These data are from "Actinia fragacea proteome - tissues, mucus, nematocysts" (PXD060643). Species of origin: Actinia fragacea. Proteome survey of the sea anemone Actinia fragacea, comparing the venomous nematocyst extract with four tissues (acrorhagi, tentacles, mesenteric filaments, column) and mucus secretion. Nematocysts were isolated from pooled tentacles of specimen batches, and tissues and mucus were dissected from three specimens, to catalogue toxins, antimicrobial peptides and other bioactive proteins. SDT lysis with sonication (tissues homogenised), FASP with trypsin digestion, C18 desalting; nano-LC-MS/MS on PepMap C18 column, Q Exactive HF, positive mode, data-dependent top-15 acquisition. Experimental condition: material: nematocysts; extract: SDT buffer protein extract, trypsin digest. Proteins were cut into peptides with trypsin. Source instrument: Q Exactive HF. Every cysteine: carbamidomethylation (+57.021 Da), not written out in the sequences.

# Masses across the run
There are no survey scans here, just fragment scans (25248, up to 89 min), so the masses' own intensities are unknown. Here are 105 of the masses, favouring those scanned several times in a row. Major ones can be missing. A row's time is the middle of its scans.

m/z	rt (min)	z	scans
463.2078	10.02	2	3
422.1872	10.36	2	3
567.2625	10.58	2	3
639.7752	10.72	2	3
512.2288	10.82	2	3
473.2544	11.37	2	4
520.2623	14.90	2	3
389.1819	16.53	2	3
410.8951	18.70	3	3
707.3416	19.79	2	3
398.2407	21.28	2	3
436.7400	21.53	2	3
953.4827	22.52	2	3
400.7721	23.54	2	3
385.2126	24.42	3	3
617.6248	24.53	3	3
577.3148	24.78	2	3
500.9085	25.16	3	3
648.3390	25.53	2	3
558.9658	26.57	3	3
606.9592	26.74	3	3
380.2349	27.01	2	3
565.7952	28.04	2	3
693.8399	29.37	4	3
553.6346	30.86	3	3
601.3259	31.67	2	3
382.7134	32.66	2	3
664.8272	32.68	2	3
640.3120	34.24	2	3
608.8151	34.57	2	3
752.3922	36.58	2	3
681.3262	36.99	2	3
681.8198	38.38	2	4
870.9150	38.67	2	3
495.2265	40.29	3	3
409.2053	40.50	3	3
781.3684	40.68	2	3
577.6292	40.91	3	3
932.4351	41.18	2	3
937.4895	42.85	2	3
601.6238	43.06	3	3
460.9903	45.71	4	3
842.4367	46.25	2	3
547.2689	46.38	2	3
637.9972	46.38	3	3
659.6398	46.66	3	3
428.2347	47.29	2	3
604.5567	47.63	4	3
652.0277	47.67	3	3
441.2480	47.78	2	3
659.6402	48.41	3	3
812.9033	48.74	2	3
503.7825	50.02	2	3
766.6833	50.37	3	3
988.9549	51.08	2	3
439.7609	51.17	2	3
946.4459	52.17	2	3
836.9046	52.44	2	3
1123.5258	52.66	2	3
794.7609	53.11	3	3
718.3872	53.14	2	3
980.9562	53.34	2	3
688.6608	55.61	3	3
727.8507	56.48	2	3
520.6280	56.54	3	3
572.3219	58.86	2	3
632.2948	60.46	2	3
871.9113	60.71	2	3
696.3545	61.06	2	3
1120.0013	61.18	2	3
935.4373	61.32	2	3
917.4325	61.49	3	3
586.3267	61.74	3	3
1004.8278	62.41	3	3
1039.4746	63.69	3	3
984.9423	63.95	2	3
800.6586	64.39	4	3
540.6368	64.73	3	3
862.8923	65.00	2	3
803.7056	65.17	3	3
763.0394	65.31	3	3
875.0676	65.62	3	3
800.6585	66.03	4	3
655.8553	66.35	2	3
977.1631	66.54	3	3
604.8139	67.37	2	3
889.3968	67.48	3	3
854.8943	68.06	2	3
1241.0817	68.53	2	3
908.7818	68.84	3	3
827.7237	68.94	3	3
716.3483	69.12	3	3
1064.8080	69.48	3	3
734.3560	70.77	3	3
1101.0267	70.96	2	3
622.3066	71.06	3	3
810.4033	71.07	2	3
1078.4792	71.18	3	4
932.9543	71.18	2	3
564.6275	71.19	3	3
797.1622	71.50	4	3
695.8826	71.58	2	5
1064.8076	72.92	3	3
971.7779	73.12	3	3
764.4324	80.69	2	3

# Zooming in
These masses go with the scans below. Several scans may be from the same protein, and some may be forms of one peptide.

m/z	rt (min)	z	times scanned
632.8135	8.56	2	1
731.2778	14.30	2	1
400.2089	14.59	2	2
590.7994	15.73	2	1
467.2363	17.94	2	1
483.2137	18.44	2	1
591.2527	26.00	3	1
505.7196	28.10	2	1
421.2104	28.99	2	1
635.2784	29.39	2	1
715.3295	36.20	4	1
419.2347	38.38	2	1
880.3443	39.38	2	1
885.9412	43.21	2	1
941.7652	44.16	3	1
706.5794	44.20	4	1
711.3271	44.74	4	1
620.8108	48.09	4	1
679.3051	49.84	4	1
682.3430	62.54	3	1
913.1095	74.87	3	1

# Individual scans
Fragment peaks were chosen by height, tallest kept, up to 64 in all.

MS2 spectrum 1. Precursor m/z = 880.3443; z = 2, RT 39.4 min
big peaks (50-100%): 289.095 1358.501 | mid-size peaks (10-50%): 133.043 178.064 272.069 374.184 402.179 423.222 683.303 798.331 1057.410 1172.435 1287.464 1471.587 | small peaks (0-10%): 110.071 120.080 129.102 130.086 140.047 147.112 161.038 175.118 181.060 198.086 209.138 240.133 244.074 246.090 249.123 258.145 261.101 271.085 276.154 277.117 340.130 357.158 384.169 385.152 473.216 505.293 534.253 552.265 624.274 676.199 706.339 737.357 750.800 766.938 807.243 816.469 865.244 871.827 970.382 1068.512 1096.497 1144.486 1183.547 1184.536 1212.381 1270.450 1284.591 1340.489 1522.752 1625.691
First choice: CQIADDSGDDMEFEK
Assignment confidence: secure
Identified fragments:
120.080 → imm(F)
129.102 → y1-H2O
130.086 → y1-NH3
133.043 → a1
147.112 → y1
249.123 → int. EF-CO
258.145 → y2-H2O
261.101 → a2
271.085 → b2-H2O
272.069 → b2-NH3
276.154 → y2
277.117 → int. EF
289.095 → b2
374.184 → a3
384.169 → b3-H2O
385.152 → b3-NH3
402.179 → b3
423.222 → y3
473.216 → b4
534.253 → y4-H2O
552.265 → y4
683.303 → y5
798.331 → y6
871.827 → prec-NH3++
970.382 → y8
1057.410 → y9
1172.435 → y10
1287.464 → y11
1340.489 → y12-H2O
1358.501 → y12
1471.587 → y13

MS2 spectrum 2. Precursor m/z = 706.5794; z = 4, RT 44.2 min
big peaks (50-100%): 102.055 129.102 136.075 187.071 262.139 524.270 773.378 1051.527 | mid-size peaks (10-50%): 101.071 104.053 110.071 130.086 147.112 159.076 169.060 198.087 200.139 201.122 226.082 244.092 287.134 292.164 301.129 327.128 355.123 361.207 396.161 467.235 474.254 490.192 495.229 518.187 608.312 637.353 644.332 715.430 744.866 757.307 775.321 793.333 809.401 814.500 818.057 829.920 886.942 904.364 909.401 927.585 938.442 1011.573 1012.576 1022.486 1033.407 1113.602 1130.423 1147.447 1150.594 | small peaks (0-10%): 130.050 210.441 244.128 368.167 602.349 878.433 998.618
First choice: EGGEYKEEENLGNSHVIEGDIYVDK
Assignment confidence: secure
Identified fragments:
102.055 → a1
110.071 → imm(H)
129.102 → y1-H2O
130.086 → y1-NH3
136.075 → imm(Y)
147.112 → y1
159.076 → a2
169.060 → b2-H2O
187.071 → b2
226.082 → b3-H2O
244.092 → b3
244.128 → y2-H2O
262.139 → y2
292.164 → int. YK
355.123 → b4-H2O
361.207 → y3
396.161 → int. GNSH
518.187 → b5-H2O
524.270 → y4
637.353 → y5
644.332 → y11++
744.866 → y13++
773.378 → y14++
775.321 → b7-H2O
793.333 → b7
809.401 → y7
829.920 → y15++
878.433 → y16-NH3++
886.942 → y16++
904.364 → b8-H2O
938.442 → y8
1033.407 → b9-H2O
1051.527 → y9
1147.447 → b10-H2O
1150.594 → y10

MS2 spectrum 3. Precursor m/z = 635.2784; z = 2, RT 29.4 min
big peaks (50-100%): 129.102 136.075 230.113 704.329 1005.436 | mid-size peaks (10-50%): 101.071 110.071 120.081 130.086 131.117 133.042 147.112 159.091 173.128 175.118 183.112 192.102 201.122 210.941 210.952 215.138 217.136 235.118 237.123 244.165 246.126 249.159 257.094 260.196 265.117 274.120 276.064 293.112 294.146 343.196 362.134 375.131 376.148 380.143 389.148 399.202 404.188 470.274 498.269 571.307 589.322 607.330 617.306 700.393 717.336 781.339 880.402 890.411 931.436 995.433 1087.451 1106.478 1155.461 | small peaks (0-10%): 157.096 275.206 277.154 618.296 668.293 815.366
First choice: YTDWSNVNDR
Assignment confidence: secure
Identified fragments:
136.075 → imm(Y)
159.091 → imm(W)
175.118 → y1
237.123 → a2
265.117 → b2
362.134 → b3-H2O
380.143 → b3
404.188 → y3
704.329 → y6
890.411 → y7
1005.436 → y8
1106.478 → y9

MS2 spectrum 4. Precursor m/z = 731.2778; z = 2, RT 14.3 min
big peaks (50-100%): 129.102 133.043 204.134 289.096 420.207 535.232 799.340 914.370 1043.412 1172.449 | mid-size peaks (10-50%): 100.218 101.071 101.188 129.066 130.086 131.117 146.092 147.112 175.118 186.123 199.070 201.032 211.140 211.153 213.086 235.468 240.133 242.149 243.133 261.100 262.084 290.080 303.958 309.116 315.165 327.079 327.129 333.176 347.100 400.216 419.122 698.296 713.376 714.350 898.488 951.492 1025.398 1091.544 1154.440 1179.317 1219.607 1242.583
First choice: AGCEEDTYDSEGK via the M+1 peak
Assignment confidence: secure
Identified fragments:
101.071 → a2
129.066 → b2
129.102 → y1-H2O
130.086 → y1-NH3
133.043 → imm(C(cam))
147.112 → y1
186.123 → y2-H2O
204.134 → y2
261.100 → a3
262.084 → int. CE-CO
289.096 → b3
290.080 → int. CE
315.165 → y3-H2O
333.176 → y3
347.100 → int. GCE
419.122 → int. CEE
420.207 → y4
535.232 → y5
698.296 → y6
799.340 → y7
914.370 → y8
1025.398 → y9-H2O
1043.412 → y9
1154.440 → y10-H2O
1172.449 → y10

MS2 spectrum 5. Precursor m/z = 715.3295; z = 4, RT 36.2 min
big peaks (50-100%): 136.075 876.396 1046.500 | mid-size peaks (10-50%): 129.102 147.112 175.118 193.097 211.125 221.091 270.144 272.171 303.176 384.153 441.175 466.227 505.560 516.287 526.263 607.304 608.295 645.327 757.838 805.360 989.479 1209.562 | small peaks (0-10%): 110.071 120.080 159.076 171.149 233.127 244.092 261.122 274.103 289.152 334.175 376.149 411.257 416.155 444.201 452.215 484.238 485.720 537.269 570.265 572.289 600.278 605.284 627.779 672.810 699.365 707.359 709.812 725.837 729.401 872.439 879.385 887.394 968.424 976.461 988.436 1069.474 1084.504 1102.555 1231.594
First choice: KYSHGQADTLNEPYDYGSIM[+15.9949]HYPR
Assignment confidence: probable
Identified fragments:
110.071 → imm(H)
136.075 → imm(Y)
175.118 → y1
272.171 → y2
376.149 → int. PYD
444.201 → b8++
485.720 → b9-H2O++
505.560 → y12+++
570.265 → y9++
572.289 → y4
608.295 → b11++
627.779 → y10++
672.810 → b12++
725.837 → y12-CH4SO++
757.838 → y12++
879.385 → y14++
887.394 → b8
976.461 → y8
988.436 → b9
1084.504 → b10-NH3

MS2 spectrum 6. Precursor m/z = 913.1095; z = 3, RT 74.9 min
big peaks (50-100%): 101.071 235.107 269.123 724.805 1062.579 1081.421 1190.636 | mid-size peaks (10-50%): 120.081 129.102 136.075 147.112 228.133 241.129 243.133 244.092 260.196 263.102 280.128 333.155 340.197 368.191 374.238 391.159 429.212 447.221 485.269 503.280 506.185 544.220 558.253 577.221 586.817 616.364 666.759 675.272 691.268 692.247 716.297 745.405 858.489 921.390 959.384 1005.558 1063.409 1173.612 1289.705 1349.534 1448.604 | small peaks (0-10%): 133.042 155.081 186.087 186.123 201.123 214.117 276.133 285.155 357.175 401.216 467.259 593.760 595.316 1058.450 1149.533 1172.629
First choice: DFQDADKTCPGNVVQGFIEIENLK
Assignment confidence: secure
Identified fragments:
101.071 → imm(Q)
120.081 → imm(F)
129.102 → y1-H2O
133.042 → imm(C(cam))
147.112 → y1
155.081 → int. PG
186.087 → int. QG
186.123 → int. NV-CO
214.117 → int. NV
228.133 → int. VQ
235.107 → a2
243.133 → int. IE
244.092 → int. QD
260.196 → y2
263.102 → b2
269.123 → int. PGN
276.133 → int. FQ
285.155 → int. VQG
333.155 → int. QGF
357.175 → int. IEN
368.191 → int. PGNV
374.238 → y3
391.159 → b3
447.221 → int. GFIE
467.259 → int. PGNVV
485.269 → y4-H2O
503.280 → y4
506.185 → b4
577.221 → b5
586.817 → y10-H2O++
595.316 → int. PGNVVQ
616.364 → y5
666.759 → b12-NH3++
675.272 → b12++
692.247 → b6
716.297 → b13-NH3++
724.805 → b13++
745.405 → y6
858.489 → y7
921.390 → b8
1005.558 → y8
1062.579 → y9
1063.409 → b9-H2O
1081.421 → b9
1172.629 → y10-H2O
1173.612 → y10-NH3
1190.636 → y10
1289.705 → y11
1349.534 → b12
1448.604 → b13

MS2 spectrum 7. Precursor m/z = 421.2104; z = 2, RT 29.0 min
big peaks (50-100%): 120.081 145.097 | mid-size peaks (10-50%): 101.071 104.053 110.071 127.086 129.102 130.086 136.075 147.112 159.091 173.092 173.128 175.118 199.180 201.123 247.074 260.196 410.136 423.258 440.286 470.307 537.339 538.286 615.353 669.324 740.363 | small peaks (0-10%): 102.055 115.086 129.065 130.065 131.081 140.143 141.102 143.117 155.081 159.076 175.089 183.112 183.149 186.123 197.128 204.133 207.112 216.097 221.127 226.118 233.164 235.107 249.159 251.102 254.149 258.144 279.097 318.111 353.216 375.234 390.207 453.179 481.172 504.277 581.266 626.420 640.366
First choice: TAMDYIK
Assignment confidence: secure
Identified fragments:
104.053 → imm(M)
129.102 → y1-H2O
130.086 → y1-NH3
136.075 → imm(Y)
145.097 → a2
147.112 → y1
155.081 → b2-H2O
173.092 → b2
247.074 → int. MD
251.102 → int. DY-CO
260.196 → y2
279.097 → int. DY
318.111 → int. AMD
410.136 → int. MDY
423.258 → y3
481.172 → int. AMDY
538.286 → y4
669.324 → y5
740.363 → y6

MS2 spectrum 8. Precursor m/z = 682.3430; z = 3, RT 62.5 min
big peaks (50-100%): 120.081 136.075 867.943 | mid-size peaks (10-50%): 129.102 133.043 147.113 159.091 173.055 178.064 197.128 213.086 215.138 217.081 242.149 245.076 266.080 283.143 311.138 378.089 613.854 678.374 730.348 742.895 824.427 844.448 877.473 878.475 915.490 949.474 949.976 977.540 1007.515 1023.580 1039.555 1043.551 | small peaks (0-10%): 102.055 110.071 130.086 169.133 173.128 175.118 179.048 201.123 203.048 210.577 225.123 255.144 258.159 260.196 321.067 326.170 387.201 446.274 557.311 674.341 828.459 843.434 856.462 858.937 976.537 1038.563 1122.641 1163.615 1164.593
First choice: FYSYEELTRPTCLLPR
Assignment confidence: secure
Identified fragments:
102.055 → imm(E)
120.081 → imm(F)
133.043 → imm(C(cam))
136.075 → imm(Y)
175.118 → y1
255.144 → y2-NH3
283.143 → a2
311.138 → b2
557.311 → y9++
613.854 → y10++
678.374 → y11++
742.895 → y12++
824.427 → y13++
856.462 → y7
858.937 → y14-H2O++
867.943 → y14++
949.474 → y15++
949.976 → y15++ iso1

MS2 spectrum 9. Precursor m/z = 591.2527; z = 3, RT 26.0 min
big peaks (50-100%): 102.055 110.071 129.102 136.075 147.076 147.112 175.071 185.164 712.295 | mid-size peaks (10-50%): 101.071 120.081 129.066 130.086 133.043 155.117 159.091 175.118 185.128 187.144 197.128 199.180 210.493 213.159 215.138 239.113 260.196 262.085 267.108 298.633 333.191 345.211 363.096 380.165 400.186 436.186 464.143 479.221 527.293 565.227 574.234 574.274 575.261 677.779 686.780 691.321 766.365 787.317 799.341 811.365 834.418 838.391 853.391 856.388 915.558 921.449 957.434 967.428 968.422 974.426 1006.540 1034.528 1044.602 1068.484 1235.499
First choice: SSPQHTCYVFECEK
Assignment confidence: secure
Identified fragments:
101.071 → imm(Q)
102.055 → imm(E)
110.071 → imm(H)
120.081 → imm(F)
129.102 → y1-H2O
130.086 → y1-NH3
133.043 → imm(C(cam))
136.075 → imm(Y)
147.076 → a2
147.112 → y1
175.071 → b2
400.186 → b4
436.186 → y3
565.227 → y4
677.779 → y10-H2O++
686.780 → y10++
712.295 → y5
787.317 → int. PQHTCY
799.341 → y12++
811.365 → y6
974.426 → y7
1235.499 → y9

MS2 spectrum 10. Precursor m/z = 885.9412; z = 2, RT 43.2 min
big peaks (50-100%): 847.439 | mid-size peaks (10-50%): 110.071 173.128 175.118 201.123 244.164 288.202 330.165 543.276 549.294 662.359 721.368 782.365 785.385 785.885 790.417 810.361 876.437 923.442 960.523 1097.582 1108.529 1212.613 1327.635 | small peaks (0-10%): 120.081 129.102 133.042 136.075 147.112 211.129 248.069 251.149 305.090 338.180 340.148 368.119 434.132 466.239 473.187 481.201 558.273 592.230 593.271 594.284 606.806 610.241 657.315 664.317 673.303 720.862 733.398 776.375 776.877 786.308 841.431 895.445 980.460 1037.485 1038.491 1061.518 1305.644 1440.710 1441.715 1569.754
First choice: TVELDDHLGGAPVQYR via the M+1 peak
Assignment confidence: secure
Identified fragments:
110.071 → imm(H)
136.075 → imm(Y)
173.128 → a2
175.118 → y1
201.123 → b2
251.149 → int. HL
330.165 → b3
338.180 → y2
368.119 → int. DDH
466.239 → y3
473.187 → int. ELDD
481.201 → int. LDDH
549.294 → y10++
558.273 → b5
594.284 → b12-H2O++
606.806 → y11++
662.359 → y5
664.317 → y12++
673.303 → b6
720.862 → y13++
721.368 → y13++ iso1
733.398 → y6
776.375 → y14-H2O++
776.877 → y14-NH3++
782.365 → a7
785.385 → y14++
785.885 → y14++ iso1
790.417 → y7
810.361 → b7
847.439 → y8
876.437 → prec-H2O++
895.445 → a8
923.442 → b8
960.523 → y9
980.460 → b9
1037.485 → b10
1038.491 → b10 iso1
1097.582 → y10
1108.529 → b11
1212.613 → y11
1327.635 → y12
1440.710 → y13
1441.715 → y13 iso1
1569.754 → y14

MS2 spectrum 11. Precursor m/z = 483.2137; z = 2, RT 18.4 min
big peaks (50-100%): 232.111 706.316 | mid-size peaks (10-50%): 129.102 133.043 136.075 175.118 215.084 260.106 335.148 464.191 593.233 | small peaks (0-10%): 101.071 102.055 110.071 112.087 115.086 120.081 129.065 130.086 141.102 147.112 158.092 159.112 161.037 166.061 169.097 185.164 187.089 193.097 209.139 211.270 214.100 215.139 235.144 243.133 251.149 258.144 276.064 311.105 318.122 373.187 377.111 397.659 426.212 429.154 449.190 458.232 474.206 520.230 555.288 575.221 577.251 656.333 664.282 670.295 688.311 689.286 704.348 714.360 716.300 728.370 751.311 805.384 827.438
First choice: CVLEECR
Assignment confidence: secure
Identified fragments:
102.055 → imm(E)
112.087 → imm(R-NH3)
133.043 → a1
158.092 → y1-NH3
175.118 → y1
215.139 → int. LE-CO
232.111 → a2
243.133 → int. LE
260.106 → b2
318.122 → y2-NH3
335.148 → y2
373.187 → b3
464.191 → y3
474.206 → prec-H2O++
575.221 → y4-H2O
593.233 → y4
688.311 → y5-H2O
689.286 → y5-NH3
706.316 → y5
805.384 → y6

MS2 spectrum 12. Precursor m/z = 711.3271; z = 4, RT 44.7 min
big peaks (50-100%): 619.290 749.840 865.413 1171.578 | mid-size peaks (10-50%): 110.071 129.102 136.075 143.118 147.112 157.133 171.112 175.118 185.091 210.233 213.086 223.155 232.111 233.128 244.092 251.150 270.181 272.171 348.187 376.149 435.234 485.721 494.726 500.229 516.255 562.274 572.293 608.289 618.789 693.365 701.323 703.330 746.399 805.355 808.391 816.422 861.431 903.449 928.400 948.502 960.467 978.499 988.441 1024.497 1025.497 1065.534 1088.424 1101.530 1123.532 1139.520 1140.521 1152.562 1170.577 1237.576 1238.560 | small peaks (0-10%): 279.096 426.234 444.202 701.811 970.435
Against scan 5, the neutral mass is about 16.01 Da lighter. Shared peaks include scan 5's b8++, b9, b11++, y1, y2 and y4. Moved by the same mass, divided by the ion's charge: scan 5's y8 to 960.467, y9++ to 562.274, y12++ to 749.840, y12+++ to 500.229.
First choice: KYSHGQADTLNEPYDYGSIMHYPR
Assignment confidence: secure
Identified fragments:
110.071 → imm(H)
136.075 → imm(Y)
175.118 → y1
272.171 → y2
376.149 → int. PYD
435.234 → y3
444.202 → b8++
485.721 → b9-H2O++
494.726 → b9++
500.229 → y12+++
516.255 → b4
562.274 → y9++
572.293 → y4
608.289 → b11++
703.330 → y5
749.840 → y12++
805.355 → y13-H2O++
816.422 → y6
903.449 → y7
960.467 → y8
988.441 → b9
1101.530 → b10
1123.532 → y9
1238.560 → y10
Probable second peptide in the scan: LAPDYDALDVSNK (2+, m/z 710.85): y1 147.112, y3 348.187, y7 746.399, y8 861.431, y9 1024.497, y10 1139.520

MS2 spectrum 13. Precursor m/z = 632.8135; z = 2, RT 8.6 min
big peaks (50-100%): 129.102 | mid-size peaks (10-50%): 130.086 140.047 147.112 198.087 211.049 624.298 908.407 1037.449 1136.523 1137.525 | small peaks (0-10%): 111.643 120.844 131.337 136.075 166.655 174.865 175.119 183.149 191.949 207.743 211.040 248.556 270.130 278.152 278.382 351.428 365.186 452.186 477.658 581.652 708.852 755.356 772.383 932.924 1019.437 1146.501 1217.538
First choice: KVEENTAQSMK
Assignment confidence: secure
Identified fragments:
129.102 → y1-H2O
130.086 → y1-NH3
147.112 → y1
278.152 → y2
365.186 → y3
624.298 → prec-NH3++
755.356 → b7-NH3
772.383 → b7
908.407 → y8
1019.437 → y9-H2O
1037.449 → y9
1136.523 → y10
1137.525 → y10 iso1

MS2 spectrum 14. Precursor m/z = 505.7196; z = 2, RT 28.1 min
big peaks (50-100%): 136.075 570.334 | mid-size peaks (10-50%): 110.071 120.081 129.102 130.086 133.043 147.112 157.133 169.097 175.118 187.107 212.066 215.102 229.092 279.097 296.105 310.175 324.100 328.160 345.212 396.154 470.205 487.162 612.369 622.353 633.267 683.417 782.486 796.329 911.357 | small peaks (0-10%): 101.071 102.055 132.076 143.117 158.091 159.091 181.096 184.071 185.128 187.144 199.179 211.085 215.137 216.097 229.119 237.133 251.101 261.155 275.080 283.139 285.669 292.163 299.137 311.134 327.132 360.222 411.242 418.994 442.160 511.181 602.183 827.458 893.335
First choice: VDYYCYK
Assignment confidence: secure
Identified fragments:
129.102 → y1-H2O
130.086 → y1-NH3
133.043 → imm(C(cam))
136.075 → imm(Y)
147.112 → y1
187.107 → a2
215.102 → b2
292.163 → y2-H2O
310.175 → y2
442.160 → int. DYY
470.205 → y3
487.162 → int. YYC
633.267 → y4
796.329 → y5
911.357 → y6

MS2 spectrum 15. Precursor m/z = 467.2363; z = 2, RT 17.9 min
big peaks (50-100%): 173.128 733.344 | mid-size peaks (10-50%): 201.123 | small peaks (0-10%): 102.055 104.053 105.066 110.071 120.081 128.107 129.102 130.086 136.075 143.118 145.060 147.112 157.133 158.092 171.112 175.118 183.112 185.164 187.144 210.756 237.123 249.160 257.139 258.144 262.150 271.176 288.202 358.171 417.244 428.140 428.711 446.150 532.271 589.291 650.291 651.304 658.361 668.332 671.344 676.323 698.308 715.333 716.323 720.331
First choice: SIGSGDEIR
Assignment confidence: secure
Identified fragments:
102.055 → imm(E)
143.118 → int. IG-CO
145.060 → int. GS
158.092 → y1-NH3
171.112 → int. IG
173.128 → a2
175.118 → y1
183.112 → b2-H2O
201.123 → b2
258.144 → b3
271.176 → y2-NH3
288.202 → y2
358.171 → y7-H2O++
417.244 → y3
532.271 → y4
589.291 → y5
676.323 → y6
715.333 → y7-H2O
716.323 → y7-NH3
733.344 → y7

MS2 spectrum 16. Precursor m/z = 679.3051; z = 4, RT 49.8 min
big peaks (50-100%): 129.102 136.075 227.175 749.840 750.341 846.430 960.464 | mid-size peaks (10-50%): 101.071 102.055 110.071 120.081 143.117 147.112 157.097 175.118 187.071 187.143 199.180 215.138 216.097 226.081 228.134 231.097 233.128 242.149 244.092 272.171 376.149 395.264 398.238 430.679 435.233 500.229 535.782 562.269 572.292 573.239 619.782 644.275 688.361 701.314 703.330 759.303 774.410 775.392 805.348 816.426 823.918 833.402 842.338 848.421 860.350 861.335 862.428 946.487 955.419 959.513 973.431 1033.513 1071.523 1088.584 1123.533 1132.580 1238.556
Against scan 12, this peptide measures about 128.09 Da lighter. The peaks in common include scan 12's y4, y5, y8, y9, y9++, y10, y12++ and y12+++. Shifted by that mass, divided by the ion's charge: scan 12's b9 to 860.350 (b8 here), b9++ to 430.679 (b8++ here), b10 to 973.431 (b9 here).
First choice: YSHGQADTLNEPYDYGSIMHYPR
Assignment confidence: secure
Identified fragments:
101.071 → imm(Q)
102.055 → imm(E)
110.071 → imm(H)
136.075 → imm(Y)
175.118 → y1
187.071 → int. AD
187.143 → int. TL-CO
215.138 → int. TL
216.097 → int. NE-CO
226.081 → int. NE-H2O
228.134 → int. LN
244.092 → int. NE
272.171 → y2
376.149 → int. PYD
430.679 → b8++
435.233 → y3
500.229 → y12+++
562.269 → y9++
572.292 → y4
573.239 → b5
619.782 → y10++
644.275 → b6
701.314 → y11++
703.330 → y5
749.840 → y12++
750.341 → y12++ iso1
759.303 → b7
805.348 → y13-H2O++
842.338 → b8-H2O
860.350 → b8
955.419 → b9-H2O
960.464 → y8
973.431 → b9
1123.533 → y9
1238.556 → y10
Probable second peptide in the scan: VGIQLASGEIVDR (2+, m/z 678.88): b2 157.097, b4 398.238, y6 688.361, y7 775.392, y8 846.430, y9 959.513

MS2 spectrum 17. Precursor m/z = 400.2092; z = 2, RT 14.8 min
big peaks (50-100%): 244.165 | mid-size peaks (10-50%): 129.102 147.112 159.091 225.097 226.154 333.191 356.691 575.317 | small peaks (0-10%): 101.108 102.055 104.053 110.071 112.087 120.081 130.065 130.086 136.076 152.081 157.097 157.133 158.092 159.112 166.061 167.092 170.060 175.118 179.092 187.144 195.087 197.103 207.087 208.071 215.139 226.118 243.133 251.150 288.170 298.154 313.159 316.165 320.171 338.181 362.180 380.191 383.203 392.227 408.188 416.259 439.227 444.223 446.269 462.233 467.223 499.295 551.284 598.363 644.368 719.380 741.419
First choice: SHLM[+15.9949]PAK
Assignment confidence: uncertain
Lower-ranked matches: SHLM[+15.9949]APK (outside chance)
Identified fragments, assuming the first:
101.108 → imm(K)
104.053 → imm(M)
110.071 → imm(H)
129.102 → y1-H2O
130.086 → y1-NH3
147.112 → y1
197.103 → a2
207.087 → b2-H2O
225.097 → b2
288.170 → y5++
320.171 → b3-H2O
338.181 → b3
356.691 → y6++
444.223 → y4-H2O
462.233 → y4
575.317 → y5

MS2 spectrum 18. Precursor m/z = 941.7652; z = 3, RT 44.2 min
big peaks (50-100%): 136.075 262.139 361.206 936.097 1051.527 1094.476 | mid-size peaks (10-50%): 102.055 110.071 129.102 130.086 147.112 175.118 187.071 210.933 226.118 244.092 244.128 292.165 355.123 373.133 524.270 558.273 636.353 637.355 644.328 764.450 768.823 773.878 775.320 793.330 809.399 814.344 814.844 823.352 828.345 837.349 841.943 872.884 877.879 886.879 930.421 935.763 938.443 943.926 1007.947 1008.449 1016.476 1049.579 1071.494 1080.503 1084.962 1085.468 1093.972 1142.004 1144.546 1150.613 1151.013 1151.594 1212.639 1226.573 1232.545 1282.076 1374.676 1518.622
Same neutral mass as scan 2, in a different charge state and at about the same time. The peaks in common include that scan's y2, y3, y4, y5, y7, y8, y9 and y11++.
First choice: EGGEYKEEENLGNSHVIEGDIYVDK
Assignment confidence: probable
Identified fragments:
102.055 → a1
110.071 → imm(H)
129.102 → y1-H2O
130.086 → y1-NH3
136.075 → imm(Y)
147.112 → y1
187.071 → b2
244.092 → b3
244.128 → y2-H2O
262.139 → y2
292.165 → int. YK
355.123 → b4-H2O
361.206 → y3
373.133 → b4
524.270 → y4
637.355 → y5
644.328 → y11++
768.823 → b14++
775.320 → b7-H2O
793.330 → b7
809.399 → y7
828.345 → b15-H2O++
837.349 → b15++
877.879 → b16-H2O++
886.879 → b16++
935.763 → prec-H2O+++
936.097 → prec-NH3+++
938.443 → y8
1007.947 → b18++
1008.449 → b18++ iso1
1051.527 → y9
1071.494 → y19-H2O++
1080.503 → y19++
1084.962 → b20-H2O++
1085.468 → b20-NH3++
1093.972 → b20++
1094.476 → b20++ iso1
1142.004 → b21-NH3++
1144.546 → y20++
1282.076 → y22-NH3++
1374.676 → y12
1518.622 → b14-H2O

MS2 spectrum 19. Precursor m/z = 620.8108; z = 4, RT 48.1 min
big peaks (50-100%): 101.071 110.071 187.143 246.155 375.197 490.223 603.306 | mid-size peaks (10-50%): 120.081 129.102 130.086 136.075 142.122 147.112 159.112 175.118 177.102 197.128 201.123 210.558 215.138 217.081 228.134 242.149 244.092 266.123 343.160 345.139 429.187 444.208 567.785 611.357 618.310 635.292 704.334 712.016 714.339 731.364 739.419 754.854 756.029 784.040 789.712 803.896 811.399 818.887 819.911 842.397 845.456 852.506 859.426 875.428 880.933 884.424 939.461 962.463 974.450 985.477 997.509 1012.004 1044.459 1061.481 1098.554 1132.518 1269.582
First choice: unknown

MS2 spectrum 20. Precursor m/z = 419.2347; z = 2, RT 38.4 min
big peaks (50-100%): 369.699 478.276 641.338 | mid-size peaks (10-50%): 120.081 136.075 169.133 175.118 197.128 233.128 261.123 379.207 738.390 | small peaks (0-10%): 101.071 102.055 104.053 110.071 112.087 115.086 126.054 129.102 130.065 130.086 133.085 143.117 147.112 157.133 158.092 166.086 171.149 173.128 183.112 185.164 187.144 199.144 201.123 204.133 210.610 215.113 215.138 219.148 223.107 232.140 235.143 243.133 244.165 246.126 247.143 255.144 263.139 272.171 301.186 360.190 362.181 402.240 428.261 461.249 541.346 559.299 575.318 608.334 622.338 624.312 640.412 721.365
First choice: VPYVFGR
Assignment confidence: secure
Identified fragments:
112.087 → imm(R-NH3)
120.081 → imm(F)
136.075 → imm(Y)
158.092 → y1-NH3
169.133 → a2
175.118 → y1
197.128 → b2
215.113 → y2-NH3
219.148 → int. VF-CO
232.140 → y2
233.128 → int. PY-CO
235.143 → int. YV-CO
247.143 → int. VF
261.123 → int. PY
263.139 → int. YV
360.190 → b3
362.181 → y3-NH3
369.699 → y6++
379.207 → y3
461.249 → y4-NH3
478.276 → y4
624.312 → y5-NH3
641.338 → y5
721.365 → y6-NH3
738.390 → y6

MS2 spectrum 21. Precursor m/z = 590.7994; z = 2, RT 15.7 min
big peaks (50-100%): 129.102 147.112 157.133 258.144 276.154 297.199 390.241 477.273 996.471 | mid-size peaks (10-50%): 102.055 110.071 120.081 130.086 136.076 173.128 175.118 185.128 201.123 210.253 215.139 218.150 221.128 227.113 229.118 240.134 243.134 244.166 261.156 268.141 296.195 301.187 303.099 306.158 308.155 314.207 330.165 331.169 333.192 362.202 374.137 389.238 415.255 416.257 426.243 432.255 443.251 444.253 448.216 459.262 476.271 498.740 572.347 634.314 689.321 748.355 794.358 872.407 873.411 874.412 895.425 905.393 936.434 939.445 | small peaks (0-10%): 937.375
First choice: AITFNSDREK
Assignment confidence: secure
Identified fragments:
102.055 → imm(E)
120.081 → imm(F)
129.102 → y1-H2O
130.086 → y1-NH3
147.112 → y1
157.133 → a2
185.128 → b2
258.144 → y2-H2O
276.154 → y2
432.255 → y3
448.216 → y7++
498.740 → y8++
634.314 → b6
748.355 → y6
895.425 → y7
996.471 → y8

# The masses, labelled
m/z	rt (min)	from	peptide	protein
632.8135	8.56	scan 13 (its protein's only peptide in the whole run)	KVEENTAQSMK	Conserved oligomeric Golgi complex subunit 7 (A0A6P8IPN5) (rests on one peptide)
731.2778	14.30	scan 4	AGCEEDTYDSEGK via the M+1 peak	Gelsolin, cytoplasmic-like (A0A6P8HEW3)
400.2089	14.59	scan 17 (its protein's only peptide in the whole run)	SHLM[+15.9949]PAK (uncertain)	Phosphatidylinositol 3-kinase catalytic subunit type 3 (A0A6P8J3D0), if the peptide is right (rests on one peptide)
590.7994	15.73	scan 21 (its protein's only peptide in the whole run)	AITFNSDREK	Basic salivary proline-rich protein 2-like (A0A6P8JBZ8) (rests on one peptide)
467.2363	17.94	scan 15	SIGSGDEIR	Uncharacterized protein LOC116293699 (A0A6P8HKW3)
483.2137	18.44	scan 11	CVLEECR	V-type proton ATPase subunit E-like (A0A6P8IBP6)
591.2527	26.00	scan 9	SSPQHTCYVFECEK	PTB domain-containing engulfment adapter protein 1-like (A0A6P8HV28)
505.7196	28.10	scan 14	VDYYCYK	Uncharacterized protein LOC116293699 (A0A6P8HKW3)
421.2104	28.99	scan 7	TAMDYIK	Gelsolin, cytoplasmic-like (A0A6P8HEW3)
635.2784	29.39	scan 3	YTDWSNVNDR	Carboxylic ester hydrolase (A0A6P8H4V4)
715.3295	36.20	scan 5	KYSHGQADTLNEPYDYGSIM[+15.9949]HYPR	Metalloendopeptidase (A0A6P8HLG2)
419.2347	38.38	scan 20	VPYVFGR	Metalloendopeptidase (A0A6P8HLG2)
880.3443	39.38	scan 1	CQIADDSGDDMEFEK	Gelsolin, cytoplasmic-like (A0A6P8HEW3)
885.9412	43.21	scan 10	TVELDDHLGGAPVQYR via the M+1 peak	Gelsolin, cytoplasmic-like (A0A6P8HEW3)
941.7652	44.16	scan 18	EGGEYKEEENLGNSHVIEGDIYVDK	Metalloendopeptidase (A0A6P8HLG2)
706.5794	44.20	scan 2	EGGEYKEEENLGNSHVIEGDIYVDK	Metalloendopeptidase (A0A6P8HLG2)
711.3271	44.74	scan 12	KYSHGQADTLNEPYDYGSIMHYPR	Metalloendopeptidase (A0A6P8HLG2)
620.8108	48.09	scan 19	unlabelled	-
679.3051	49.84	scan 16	YSHGQADTLNEPYDYGSIMHYPR	Metalloendopeptidase (A0A6P8HLG2)
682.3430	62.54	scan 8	FYSYEELTRPTCLLPR	Gelsolin, cytoplasmic-like (A0A6P8HEW3)
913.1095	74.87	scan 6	DFQDADKTCPGNVVQGFIEIENLK	Dipeptidyl peptidase 2-like (A0A6P8ILP8)

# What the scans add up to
- Scans 1, 4, 7, 8 and 10: 5 peptides of Gelsolin, cytoplasmic-like (LOC116290617, A0A6P8HEW3, Actinia tenebrosa). These scans cover residues 79-94, 227-241, 503-515, 678-684 and 768-783 of its 828 residues.
- Scans 2, 5, 12, 16, 18 and 20: 4 peptides of Metalloendopeptidase (LOC116290533, A0A6P8HLG2, Actinia tenebrosa). These scans cover residues 91-115, 145-151 and 258-281 of its 417 residues.
- Scans 14 and 15: 2 peptides of Uncharacterized protein LOC116293699 (LOC116293699, A0A6P8HKW3, Actinia tenebrosa). These scans cover residues 129-135 and 177-185 of its 315 residues.